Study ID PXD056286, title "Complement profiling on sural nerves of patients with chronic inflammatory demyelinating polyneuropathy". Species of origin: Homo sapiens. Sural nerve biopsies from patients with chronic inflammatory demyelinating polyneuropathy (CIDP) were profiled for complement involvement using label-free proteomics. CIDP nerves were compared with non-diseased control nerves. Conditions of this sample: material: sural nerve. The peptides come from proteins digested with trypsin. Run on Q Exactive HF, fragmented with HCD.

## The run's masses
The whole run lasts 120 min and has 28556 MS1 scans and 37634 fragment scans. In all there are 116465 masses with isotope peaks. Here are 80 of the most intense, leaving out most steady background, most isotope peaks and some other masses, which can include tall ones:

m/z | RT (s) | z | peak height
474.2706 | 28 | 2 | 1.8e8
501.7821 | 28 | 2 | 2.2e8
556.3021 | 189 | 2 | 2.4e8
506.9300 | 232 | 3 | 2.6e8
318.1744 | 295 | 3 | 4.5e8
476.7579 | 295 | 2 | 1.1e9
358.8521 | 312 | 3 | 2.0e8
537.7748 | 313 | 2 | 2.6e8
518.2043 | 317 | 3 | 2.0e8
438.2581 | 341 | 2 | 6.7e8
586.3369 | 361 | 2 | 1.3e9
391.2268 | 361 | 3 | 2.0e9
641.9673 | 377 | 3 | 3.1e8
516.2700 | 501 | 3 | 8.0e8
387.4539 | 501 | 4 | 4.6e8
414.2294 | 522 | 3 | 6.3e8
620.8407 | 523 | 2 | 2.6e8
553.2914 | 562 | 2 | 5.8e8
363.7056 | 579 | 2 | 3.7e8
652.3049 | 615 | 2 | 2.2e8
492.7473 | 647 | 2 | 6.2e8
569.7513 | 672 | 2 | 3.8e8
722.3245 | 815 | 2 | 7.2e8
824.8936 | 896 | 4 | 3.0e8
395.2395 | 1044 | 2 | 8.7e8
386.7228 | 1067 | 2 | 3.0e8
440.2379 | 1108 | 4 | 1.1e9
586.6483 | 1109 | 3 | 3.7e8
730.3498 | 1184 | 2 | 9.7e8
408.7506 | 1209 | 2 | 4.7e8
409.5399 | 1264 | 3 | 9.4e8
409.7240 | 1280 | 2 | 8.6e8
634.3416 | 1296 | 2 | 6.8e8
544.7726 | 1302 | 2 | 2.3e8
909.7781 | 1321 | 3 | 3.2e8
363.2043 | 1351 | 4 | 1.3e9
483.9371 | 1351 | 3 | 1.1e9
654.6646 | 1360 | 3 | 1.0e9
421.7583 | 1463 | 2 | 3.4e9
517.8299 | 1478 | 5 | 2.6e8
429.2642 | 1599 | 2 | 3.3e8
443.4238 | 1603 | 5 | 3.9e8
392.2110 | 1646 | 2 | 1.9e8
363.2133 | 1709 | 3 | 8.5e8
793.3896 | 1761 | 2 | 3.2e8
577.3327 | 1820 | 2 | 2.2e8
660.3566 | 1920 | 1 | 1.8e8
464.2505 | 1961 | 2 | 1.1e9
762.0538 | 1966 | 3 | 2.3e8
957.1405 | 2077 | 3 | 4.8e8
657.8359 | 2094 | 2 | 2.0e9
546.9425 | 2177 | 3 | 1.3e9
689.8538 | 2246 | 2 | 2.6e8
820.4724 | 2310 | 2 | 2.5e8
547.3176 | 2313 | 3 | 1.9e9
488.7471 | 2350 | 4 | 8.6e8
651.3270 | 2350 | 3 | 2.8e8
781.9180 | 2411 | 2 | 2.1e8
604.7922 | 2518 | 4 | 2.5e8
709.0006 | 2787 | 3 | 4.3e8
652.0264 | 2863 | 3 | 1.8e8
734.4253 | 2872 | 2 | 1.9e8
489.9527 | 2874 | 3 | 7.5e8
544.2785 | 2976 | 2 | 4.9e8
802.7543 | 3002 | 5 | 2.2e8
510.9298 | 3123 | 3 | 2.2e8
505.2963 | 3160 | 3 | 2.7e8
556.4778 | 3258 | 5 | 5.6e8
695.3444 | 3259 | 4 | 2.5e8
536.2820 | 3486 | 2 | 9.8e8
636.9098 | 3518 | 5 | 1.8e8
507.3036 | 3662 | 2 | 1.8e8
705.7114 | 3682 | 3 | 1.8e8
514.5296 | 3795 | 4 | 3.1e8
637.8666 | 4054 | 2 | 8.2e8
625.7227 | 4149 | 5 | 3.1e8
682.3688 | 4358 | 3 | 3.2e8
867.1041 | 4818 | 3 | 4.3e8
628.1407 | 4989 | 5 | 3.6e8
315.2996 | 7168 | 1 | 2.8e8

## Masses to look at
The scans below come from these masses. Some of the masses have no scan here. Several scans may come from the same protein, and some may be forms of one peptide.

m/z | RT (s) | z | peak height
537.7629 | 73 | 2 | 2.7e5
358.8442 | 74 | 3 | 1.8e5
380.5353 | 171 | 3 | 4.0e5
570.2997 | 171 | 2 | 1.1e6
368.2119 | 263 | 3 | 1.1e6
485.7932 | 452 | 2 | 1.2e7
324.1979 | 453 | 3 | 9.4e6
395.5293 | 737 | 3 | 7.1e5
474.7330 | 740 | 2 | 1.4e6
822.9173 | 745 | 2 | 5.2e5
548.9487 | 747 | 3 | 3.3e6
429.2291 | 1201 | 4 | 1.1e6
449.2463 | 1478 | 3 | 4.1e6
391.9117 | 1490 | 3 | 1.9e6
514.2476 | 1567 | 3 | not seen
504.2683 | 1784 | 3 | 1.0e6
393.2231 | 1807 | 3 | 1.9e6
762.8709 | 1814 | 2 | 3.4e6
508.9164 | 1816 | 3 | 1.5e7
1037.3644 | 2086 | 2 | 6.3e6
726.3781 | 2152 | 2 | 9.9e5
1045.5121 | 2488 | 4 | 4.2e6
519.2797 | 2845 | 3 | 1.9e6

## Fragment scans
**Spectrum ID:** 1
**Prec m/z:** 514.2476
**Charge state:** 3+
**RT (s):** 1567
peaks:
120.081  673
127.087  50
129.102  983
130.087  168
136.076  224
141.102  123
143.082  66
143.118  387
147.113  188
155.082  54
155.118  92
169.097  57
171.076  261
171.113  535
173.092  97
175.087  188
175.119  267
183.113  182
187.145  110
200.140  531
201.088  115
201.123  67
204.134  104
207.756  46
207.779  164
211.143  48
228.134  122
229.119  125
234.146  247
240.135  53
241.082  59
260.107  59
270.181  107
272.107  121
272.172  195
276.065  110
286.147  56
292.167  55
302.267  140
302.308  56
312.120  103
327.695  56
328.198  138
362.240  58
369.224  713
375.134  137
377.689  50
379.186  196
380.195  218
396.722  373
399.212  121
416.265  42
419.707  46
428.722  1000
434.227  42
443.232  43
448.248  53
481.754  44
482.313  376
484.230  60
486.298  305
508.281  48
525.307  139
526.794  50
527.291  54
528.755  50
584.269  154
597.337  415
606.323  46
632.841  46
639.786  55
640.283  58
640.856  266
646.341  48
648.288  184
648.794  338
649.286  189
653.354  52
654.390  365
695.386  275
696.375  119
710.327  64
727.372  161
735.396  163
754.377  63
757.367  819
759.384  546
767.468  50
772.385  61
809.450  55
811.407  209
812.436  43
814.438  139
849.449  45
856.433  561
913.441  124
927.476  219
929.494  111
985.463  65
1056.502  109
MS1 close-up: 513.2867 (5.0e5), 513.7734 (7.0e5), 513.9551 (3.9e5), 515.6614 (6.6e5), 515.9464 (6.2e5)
Match: NLQEAEEW(+15.99)YKSK, good
Source protein: Vimentin (VIM, P08670) (or a close relative)
Ions assigned:
129.102 → y1-H2O
130.087 → y1-NH3
136.076 → Imm-Y
147.113 → y1
200.140 → a2
228.134 → b2
234.146 → y2
328.198 → a3
362.240 → y3
419.707 → y6-H2O²⁺
428.722 → y6²⁺
484.230 → y7-H2O²⁺
508.281 → y4-NH3
525.307 → y4
528.755 → y8²⁺
584.269 → y9-H2O²⁺
648.794 → y10-NH3²⁺
727.372 → y5
856.433 → y6
985.463 → y7
1056.502 → y8

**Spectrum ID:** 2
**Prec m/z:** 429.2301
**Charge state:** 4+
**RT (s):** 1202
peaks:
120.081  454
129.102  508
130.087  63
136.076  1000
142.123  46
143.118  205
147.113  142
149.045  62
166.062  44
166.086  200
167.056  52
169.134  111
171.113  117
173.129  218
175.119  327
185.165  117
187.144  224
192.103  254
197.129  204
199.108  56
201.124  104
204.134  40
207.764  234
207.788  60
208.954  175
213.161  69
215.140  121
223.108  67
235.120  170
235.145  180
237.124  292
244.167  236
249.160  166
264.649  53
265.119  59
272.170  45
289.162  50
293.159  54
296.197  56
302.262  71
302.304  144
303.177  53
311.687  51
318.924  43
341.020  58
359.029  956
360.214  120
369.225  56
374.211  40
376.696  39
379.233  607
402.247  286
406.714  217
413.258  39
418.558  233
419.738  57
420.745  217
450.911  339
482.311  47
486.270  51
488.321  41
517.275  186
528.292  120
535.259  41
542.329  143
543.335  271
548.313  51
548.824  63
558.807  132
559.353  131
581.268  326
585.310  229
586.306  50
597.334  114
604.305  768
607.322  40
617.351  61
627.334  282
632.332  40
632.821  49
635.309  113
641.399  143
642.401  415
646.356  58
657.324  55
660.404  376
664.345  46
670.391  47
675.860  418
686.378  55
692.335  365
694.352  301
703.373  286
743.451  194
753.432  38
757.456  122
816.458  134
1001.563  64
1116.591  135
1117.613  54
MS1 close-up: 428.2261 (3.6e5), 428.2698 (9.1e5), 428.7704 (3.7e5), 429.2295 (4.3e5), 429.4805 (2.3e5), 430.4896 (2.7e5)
Match: VYTPHDGKLVSDINR, firm
Source protein: Spectrin beta chain, erythrocytic (SPTB, P11277)
Ions assigned:
136.076 → Imm-Y
175.119 → y1
235.145 → a2
289.162 → y2
402.247 → y3
418.558 → y11³⁺
450.911 → y12³⁺
517.275 → y4
535.259 → internal PHDGK
558.807 → y10²⁺
604.305 → y5
627.334 → y11²⁺
675.860 → y12²⁺
703.373 → y6
816.458 → y7

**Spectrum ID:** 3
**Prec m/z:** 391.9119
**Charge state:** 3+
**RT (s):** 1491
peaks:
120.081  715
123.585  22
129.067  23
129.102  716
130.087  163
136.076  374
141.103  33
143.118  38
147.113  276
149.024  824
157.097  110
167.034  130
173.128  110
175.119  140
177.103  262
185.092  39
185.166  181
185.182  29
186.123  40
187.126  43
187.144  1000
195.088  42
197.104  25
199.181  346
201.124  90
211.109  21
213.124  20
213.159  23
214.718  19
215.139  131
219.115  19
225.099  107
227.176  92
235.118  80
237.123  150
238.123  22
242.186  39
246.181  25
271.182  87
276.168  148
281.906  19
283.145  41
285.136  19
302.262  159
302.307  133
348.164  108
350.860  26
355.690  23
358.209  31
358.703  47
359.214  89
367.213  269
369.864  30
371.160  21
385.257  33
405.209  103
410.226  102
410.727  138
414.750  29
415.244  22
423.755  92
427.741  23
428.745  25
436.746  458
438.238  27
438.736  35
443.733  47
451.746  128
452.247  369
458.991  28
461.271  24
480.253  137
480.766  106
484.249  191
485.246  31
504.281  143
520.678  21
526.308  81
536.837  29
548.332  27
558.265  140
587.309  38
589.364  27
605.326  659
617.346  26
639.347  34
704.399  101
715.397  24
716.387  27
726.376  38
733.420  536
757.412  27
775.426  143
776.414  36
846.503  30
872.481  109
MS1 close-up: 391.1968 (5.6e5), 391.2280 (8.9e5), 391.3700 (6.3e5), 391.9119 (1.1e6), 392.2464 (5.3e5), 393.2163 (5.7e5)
Match: TLLIKTVETR, firm
Source protein: Vimentin (VIM, P08670)
Ions assigned:
175.119 → y1
187.144 → a2
215.139 → b2
276.168 → y2
358.209 → y6-H2O²⁺
358.703 → y6-NH3²⁺
367.213 → y6²⁺
385.257 → b7²⁺
405.209 → y3
414.750 → y7-H2O²⁺
415.244 → y7-NH3²⁺
423.755 → y7²⁺
504.281 → y4
536.837 → y9²⁺
587.309 → y5-H2O
605.326 → y5
716.387 → y6-NH3
733.420 → y6
846.503 → y7

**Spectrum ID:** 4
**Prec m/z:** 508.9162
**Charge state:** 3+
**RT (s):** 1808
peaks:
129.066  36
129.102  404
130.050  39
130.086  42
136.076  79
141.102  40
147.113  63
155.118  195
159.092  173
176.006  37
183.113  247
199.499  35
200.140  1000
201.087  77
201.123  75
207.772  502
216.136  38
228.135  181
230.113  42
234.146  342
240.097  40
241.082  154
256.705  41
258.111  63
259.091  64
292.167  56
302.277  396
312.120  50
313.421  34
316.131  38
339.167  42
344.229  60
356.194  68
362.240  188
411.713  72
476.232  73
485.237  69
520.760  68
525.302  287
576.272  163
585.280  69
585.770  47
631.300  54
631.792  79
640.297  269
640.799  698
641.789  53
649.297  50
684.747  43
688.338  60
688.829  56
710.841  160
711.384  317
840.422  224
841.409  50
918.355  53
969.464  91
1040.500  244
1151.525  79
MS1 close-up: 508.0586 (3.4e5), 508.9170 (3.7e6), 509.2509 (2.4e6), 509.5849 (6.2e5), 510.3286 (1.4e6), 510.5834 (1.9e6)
Against scan 1, this peptide measures about 15.99 Da lighter. Shared peaks include scan 1's b2, y1, y2, y3 and y4. Moved by the same mass, divided by the ion's charge: that scan's y5 to 711.384, y6 to 840.422, y7 to 969.464, y8 to 1040.500, y8²⁺ to 520.760.
Match: NLQEAEEWYKSK, firm
Source protein: Vimentin (VIM, P08670) (or a close relative)
Ions assigned:
129.102 → y1-H2O
130.086 → y1-NH3
136.076 → Imm-Y
147.113 → y1
159.092 → Imm-W
200.140 → a2
201.087 → internal EA
216.136 → y2-H2O
228.135 → b2
230.113 → internal QE-CO
234.146 → y2
240.097 → internal QE-H2O
241.082 → internal EE-H2O
258.111 → internal QE
259.091 → internal EE
292.167 → internal YK
316.131 → internal EW
339.167 → b3-NH3
344.229 → y3-H2O
356.194 → b3
362.240 → y3
411.713 → y6-H2O²⁺
476.232 → y7-H2O²⁺
485.237 → b4
520.760 → y8²⁺
525.302 → y4
576.272 → y9-H2O²⁺
585.280 → y9²⁺
640.297 → y10-H2O²⁺
640.799 → y10-NH3²⁺
649.297 → y10²⁺
711.384 → y5
840.422 → y6
969.464 → y7
1040.500 → y8
1151.525 → y9-H2O

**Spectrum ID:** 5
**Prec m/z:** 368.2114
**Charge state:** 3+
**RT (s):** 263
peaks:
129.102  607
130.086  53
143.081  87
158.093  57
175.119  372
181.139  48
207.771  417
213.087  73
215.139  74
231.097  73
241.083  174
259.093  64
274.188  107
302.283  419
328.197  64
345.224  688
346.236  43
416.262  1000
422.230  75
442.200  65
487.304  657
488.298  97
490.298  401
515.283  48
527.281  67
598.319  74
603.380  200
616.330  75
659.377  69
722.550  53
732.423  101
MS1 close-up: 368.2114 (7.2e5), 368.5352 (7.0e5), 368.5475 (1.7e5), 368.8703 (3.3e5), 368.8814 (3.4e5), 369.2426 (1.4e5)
Match: LKSDTAAAAVR, firm
Source protein: Ubiquitin-like modifier-activating enzyme 1 (UBA1, P22314)
Ions assigned:
143.081 → internal AA
158.093 → y1-NH3
175.119 → y1
274.188 → y2
328.197 → y3-NH3
345.224 → y3
416.262 → y4
487.304 → y5
527.281 → b5-H2O
598.319 → b6-H2O
616.330 → b6
659.377 → y7

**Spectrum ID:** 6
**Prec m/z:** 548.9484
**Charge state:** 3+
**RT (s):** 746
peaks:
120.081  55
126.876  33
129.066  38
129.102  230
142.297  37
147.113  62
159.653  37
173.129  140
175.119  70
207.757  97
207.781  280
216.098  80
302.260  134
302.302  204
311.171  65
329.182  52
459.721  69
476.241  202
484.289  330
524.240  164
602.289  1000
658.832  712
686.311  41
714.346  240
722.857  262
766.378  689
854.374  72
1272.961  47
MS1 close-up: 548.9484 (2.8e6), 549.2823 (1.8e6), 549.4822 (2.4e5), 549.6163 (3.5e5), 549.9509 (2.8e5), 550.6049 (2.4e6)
Match: LSQIGVENTEENRR, firm
Source protein: Fructose-bisphosphate aldolase C (ALDOC, P09972)
Ions assigned:
173.129 → a2
175.119 → y1
216.098 → internal SQ
311.171 → b3-H2O
329.182 → b3
459.721 → y7²⁺
524.240 → y8²⁺
602.289 → y10²⁺
658.832 → y11²⁺
686.311 → y5-NH3
714.346 → y12-NH3²⁺
722.857 → y12²⁺
766.378 → y13²⁺

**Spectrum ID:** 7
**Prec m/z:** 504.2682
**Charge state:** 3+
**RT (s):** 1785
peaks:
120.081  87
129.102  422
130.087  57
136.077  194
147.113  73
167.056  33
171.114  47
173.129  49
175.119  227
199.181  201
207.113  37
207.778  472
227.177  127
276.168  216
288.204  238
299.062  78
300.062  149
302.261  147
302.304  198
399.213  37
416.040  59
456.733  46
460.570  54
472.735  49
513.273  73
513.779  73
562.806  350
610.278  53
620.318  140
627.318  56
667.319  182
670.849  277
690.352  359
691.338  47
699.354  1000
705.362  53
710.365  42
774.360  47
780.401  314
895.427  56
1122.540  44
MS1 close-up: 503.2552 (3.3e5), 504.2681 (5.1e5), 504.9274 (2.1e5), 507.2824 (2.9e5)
Match: IGTDVLSTRYETR, firm
Source protein: Mast cell carboxypeptidase A (CPA3, P15088)
Ions assigned:
136.077 → Imm-Y
171.114 → b2
175.119 → y1
276.168 → y2
456.733 → y7²⁺
513.273 → y8²⁺
513.779 → y8²⁺ iso1
562.806 → y9²⁺
620.318 → y10²⁺
670.849 → y11²⁺
690.352 → y12-H2O²⁺
699.354 → y12²⁺
895.427 → y7-NH3

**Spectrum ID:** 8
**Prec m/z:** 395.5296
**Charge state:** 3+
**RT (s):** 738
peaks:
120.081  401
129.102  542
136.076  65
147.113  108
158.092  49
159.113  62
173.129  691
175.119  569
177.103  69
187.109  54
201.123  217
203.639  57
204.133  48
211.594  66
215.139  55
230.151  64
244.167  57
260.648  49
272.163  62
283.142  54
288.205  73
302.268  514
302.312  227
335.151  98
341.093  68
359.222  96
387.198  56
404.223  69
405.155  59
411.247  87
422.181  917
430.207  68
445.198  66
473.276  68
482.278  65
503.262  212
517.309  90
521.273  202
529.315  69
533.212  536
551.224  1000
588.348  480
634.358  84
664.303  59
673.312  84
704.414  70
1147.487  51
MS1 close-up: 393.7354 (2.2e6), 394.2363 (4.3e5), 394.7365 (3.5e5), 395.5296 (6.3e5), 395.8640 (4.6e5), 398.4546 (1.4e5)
Match: TKGFSLESC(+57.02)R, firm
Source protein: Calpain-1 catalytic subunit (CAPN1, P07384)
Ions assigned:
120.081 → Imm-F
158.092 → y1-NH3
173.129 → internal SL-CO
175.119 → y1
201.123 → internal SL
211.594 → y3²⁺
230.151 → b2
335.151 → y2
405.155 → y3-NH3
422.181 → y3
503.262 → b5-H2O
521.273 → b5
533.212 → y4-H2O
551.224 → y4
634.358 → b6
664.303 → y5

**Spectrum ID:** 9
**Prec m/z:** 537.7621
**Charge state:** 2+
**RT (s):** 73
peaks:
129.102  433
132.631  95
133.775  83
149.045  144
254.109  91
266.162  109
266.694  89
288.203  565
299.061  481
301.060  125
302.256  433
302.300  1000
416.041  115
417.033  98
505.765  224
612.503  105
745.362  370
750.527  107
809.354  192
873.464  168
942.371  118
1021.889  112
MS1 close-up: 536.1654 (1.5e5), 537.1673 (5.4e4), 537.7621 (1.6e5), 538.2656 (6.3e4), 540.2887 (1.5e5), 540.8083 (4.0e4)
Match: HKVC(+57.02)M(+15.99)DLR, good
Source protein: Troponin I, fast skeletal muscle (TNNI2, P48788)
Ions assigned:
266.162 → b2
288.203 → y2
505.765 → precursor-CH4SO²⁺
745.362 → y6-CH4SO
809.354 → y6
873.464 → y7-CH4SO

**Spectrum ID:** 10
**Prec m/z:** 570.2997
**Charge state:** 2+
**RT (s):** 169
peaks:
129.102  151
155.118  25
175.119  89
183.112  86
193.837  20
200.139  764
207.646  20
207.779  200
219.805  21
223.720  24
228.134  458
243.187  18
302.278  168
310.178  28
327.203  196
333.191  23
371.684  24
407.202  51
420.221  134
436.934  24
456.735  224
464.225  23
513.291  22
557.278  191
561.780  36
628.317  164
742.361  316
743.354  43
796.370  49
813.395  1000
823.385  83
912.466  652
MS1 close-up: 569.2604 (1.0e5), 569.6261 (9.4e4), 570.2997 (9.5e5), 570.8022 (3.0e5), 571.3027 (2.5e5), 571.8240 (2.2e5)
Match: NLVANAHSSAR, firm
Source protein: Perilipin-4 (PLIN4, Q96Q06)
Ions assigned:
175.119 → y1
200.139 → a2
228.134 → b2
310.178 → b3-NH3
327.203 → b3
333.191 → y3
371.684 → y7²⁺
407.202 → y8²⁺
420.221 → y4
456.735 → y9²⁺
557.278 → y5
628.317 → y6
742.361 → y7
796.370 → y8-NH3
813.395 → y8
912.466 → y9

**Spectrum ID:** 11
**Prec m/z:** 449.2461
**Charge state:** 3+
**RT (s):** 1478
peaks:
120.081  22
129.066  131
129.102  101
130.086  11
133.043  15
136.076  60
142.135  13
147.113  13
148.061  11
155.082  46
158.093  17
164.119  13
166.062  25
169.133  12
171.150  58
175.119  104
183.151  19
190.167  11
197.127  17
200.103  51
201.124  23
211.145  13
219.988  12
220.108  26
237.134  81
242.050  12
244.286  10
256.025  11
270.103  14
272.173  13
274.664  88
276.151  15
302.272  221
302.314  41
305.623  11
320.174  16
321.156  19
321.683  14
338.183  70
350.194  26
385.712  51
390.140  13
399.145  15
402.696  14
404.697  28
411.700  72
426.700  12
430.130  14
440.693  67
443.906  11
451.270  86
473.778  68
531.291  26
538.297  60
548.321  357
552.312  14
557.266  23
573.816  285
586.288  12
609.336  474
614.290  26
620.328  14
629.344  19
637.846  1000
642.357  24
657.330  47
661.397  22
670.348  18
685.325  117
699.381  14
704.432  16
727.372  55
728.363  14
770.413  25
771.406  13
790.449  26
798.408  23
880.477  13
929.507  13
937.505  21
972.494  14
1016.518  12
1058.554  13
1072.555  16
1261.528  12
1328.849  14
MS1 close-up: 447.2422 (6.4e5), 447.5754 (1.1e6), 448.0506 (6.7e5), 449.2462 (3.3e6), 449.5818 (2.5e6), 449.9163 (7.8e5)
Match: AGAAERELPLYR, firm
Source protein: Gamma-enolase (ENO2, P09104)
Ions assigned:
129.066 → b2
136.076 → Imm-Y
158.093 → y1-NH3
175.119 → y1
183.151 → internal LP-CO
200.103 → b3
211.145 → internal LP
274.664 → y4²⁺
320.174 → y2-H2O
321.156 → y2-NH3
338.183 → y2
451.270 → y3
473.778 → y7²⁺
531.291 → y4-NH3
538.297 → y8²⁺
548.321 → y4
573.816 → y9²⁺
609.336 → y10²⁺
637.846 → y11²⁺
657.330 → a7
661.397 → y5
685.325 → b7
770.413 → a8
790.449 → y6
798.408 → b8
1058.554 → y8-NH3

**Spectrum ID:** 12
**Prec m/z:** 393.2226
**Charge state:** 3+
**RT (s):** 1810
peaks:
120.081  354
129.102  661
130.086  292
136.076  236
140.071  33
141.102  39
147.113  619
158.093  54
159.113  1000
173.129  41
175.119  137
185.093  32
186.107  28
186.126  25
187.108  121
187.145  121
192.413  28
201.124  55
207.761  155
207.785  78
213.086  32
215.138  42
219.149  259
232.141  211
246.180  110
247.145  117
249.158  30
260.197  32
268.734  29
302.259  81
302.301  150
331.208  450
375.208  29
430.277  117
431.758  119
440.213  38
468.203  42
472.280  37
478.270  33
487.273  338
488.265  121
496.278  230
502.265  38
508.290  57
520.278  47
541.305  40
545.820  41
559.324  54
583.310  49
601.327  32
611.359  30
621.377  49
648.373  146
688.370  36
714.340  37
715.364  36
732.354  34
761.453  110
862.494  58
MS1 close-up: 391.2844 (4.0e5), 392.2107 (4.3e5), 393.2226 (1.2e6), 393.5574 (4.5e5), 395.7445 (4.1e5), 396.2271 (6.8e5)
Match: SVETLKEMIK, firm
Source protein: Pyruvate kinase PKM (PKM, P14618)
Ions assigned:
129.102 → y1-H2O
130.086 → y1-NH3
147.113 → y1
159.113 → a2
187.108 → b2
187.145 → internal TL-CO
215.138 → internal TL
260.197 → y2
431.758 → y7²⁺
472.280 → internal ETLK
487.273 → y8-H2O²⁺
496.278 → y8²⁺
502.265 → y4-H2O
520.278 → y4
545.820 → y9²⁺
648.373 → y5
761.453 → y6
862.494 → y7

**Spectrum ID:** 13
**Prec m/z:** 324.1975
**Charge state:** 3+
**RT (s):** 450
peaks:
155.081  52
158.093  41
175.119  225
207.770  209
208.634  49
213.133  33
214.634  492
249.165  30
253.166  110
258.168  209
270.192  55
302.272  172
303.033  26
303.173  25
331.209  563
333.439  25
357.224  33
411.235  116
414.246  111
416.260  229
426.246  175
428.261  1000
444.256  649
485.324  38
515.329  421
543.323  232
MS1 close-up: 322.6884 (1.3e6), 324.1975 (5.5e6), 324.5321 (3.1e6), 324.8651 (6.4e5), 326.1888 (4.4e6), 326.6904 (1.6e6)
Match: LRSSVPGVR, firm
Source protein: Vimentin (VIM, P08670)
Ions assigned:
155.081 → internal PG
158.093 → y1-NH3
175.119 → y1
214.634 → y4²⁺
253.166 → b2-NH3
270.192 → b2
331.209 → y3
357.224 → b3
411.235 → y4-NH3
416.260 → a4
426.246 → b4-H2O
428.261 → y4
444.256 → b4
515.329 → a5
543.323 → b5

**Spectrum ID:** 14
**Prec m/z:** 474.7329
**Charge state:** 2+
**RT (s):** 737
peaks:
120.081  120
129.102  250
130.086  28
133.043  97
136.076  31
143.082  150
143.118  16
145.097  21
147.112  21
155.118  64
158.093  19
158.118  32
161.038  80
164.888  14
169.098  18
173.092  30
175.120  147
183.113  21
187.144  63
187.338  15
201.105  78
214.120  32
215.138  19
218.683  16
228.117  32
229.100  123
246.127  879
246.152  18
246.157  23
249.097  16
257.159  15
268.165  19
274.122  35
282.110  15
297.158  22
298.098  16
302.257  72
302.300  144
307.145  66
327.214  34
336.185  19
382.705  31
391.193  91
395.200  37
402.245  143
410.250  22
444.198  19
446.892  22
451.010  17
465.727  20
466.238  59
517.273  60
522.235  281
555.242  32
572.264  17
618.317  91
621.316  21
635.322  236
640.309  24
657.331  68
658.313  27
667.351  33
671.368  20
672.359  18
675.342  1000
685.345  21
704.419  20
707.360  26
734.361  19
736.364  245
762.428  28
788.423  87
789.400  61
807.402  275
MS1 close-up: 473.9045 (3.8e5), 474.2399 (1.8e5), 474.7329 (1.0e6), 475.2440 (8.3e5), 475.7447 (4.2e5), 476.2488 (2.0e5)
Match: C(+57.02)IGTDLNR, firm
Source protein: Mast cell carboxypeptidase A (CPA3, P15088) (or a close relative)
Ions assigned:
133.043 → a1
158.093 → y1-NH3
175.120 → y1
246.127 → a2
274.122 → b2
402.245 → y3
465.727 → precursor-H2O²⁺
517.273 → y4
618.317 → y5
657.331 → y6-H2O
658.313 → y6-NH3
675.342 → y6
788.423 → y7

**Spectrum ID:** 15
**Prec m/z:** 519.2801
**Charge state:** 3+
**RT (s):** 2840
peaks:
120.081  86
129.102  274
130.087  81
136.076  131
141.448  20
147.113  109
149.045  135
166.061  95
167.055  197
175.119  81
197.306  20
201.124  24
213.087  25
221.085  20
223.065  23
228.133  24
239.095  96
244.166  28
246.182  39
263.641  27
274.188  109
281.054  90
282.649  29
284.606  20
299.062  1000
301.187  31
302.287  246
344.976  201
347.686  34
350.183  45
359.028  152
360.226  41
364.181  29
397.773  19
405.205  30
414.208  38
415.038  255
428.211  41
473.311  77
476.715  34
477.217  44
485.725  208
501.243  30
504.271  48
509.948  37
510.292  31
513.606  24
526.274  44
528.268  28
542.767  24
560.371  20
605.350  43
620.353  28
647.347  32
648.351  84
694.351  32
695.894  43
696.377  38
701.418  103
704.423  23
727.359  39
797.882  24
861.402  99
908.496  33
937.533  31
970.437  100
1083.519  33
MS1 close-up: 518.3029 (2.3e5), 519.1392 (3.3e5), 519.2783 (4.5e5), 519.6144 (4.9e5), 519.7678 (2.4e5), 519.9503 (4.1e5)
Match: (+27.99)-HLREYQDLLNVK, good
Source protein: Vimentin (VIM, P08670) (or a close relative)
Ions assigned:
129.102 → y1-H2O
130.087 → y1-NH3
136.076 → Imm-Y
147.113 → y1
166.061 → b1
246.182 → y2
282.649 → b4²⁺
360.226 → y3
364.181 → b5²⁺
428.211 → b6²⁺
473.311 → y4
476.715 → b7-H2O²⁺
477.217 → b7-NH3²⁺
485.725 → b7²⁺
513.606 → precursor-NH3³⁺
695.894 → y11²⁺
701.418 → y6
727.359 → b5
970.437 → b7
1083.519 → b8

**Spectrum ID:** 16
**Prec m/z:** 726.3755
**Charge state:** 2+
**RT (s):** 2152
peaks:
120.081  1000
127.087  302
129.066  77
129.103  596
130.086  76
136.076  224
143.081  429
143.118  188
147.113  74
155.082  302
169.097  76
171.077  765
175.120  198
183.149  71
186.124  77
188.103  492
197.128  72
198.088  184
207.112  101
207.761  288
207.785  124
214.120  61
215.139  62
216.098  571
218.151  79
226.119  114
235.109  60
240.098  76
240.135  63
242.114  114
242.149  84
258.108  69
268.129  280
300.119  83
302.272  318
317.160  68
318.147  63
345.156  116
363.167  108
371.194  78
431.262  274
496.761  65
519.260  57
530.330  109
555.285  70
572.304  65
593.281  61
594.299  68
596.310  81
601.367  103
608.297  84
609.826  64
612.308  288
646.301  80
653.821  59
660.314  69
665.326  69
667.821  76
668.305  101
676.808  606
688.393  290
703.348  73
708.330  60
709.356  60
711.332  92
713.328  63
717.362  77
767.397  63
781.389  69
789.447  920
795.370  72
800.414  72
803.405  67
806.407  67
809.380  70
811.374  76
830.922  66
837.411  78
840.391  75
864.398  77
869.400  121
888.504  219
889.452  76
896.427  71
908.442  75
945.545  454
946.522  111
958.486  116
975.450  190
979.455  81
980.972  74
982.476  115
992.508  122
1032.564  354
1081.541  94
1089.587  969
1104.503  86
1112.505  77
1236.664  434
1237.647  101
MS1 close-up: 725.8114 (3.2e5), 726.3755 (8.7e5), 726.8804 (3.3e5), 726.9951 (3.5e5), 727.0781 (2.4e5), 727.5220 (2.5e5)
Match: NTFGSGVTSAVNVAK, firm
Source protein: Perilipin-4 (PLIN4, Q96Q06)
Ions assigned:
120.081 → Imm-F
129.103 → y1-H2O
130.086 → y1-NH3
147.113 → y1
186.124 → internal VN-CO
188.103 → a2
198.088 → b2-H2O
214.120 → internal VN
216.098 → b2
218.151 → y2
345.156 → b3-H2O
363.167 → b3
431.262 → y4
530.330 → y5
601.367 → y6
609.826 → y13-H2O²⁺
688.393 → y7
717.362 → precursor-H2O²⁺
789.447 → y8
888.504 → y9
945.545 → y10
1032.564 → y11
1089.587 → y12
1236.664 → y13

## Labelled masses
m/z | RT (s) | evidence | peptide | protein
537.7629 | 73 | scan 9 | HKVC(+57.02)M(+15.99)DLR | TNNI2
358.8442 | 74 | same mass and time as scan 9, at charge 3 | HKVC(+57.02)M(+15.99)DLR | TNNI2
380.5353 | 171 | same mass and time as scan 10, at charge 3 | NLVANAHSSAR | PLIN4
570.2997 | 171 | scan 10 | NLVANAHSSAR | PLIN4
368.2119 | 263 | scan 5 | LKSDTAAAAVR | UBA1
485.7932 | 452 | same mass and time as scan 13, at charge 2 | LRSSVPGVR | VIM
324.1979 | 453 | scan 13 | LRSSVPGVR | VIM
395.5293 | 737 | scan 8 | TKGFSLESC(+57.02)R | CAPN1
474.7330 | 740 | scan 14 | C(+57.02)IGTDLNR | CPA3 (or a close relative)
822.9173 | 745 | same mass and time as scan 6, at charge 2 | LSQIGVENTEENRR | ALDOC
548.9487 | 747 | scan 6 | LSQIGVENTEENRR | ALDOC
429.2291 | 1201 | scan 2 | VYTPHDGKLVSDINR | SPTB
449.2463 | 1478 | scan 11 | AGAAERELPLYR | ENO2
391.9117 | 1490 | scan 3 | TLLIKTVETR | VIM
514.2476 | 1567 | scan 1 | NLQEAEEW(+15.99)YKSK | VIM (or a close relative)
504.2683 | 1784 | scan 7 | IGTDVLSTRYETR | CPA3
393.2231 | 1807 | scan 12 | SVETLKEMIK | PKM
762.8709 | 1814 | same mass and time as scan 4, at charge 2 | NLQEAEEWYKSK | VIM (or a close relative)
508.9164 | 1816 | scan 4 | NLQEAEEWYKSK | VIM (or a close relative)
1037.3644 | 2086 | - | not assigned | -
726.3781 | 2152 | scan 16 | NTFGSGVTSAVNVAK | PLIN4
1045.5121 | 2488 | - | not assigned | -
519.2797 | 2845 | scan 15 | (+27.99)-HLREYQDLLNVK | VIM (or a close relative)

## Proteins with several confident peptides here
- Scans 1, 3, 4, 13 and 15: 4 peptides of Vimentin (VIM, P08670). These scans cover residues 70-78, 283-294, 379-390 and 441-450 of its 466 residues. 2 of the peptides could also come from a close relative.
- Scans 7 and 14: 2 peptides of Mast cell carboxypeptidase A (CPA3, P15088). These scans cover residues 245-252 and 333-345 of its 417 residues. 1 of the peptides could also come from a close relative.
- Scans 10 and 16: 2 peptides of Perilipin-4 (PLIN4, Q96Q06). These scans cover residues 34-44 and 665-679 of its 1371 residues.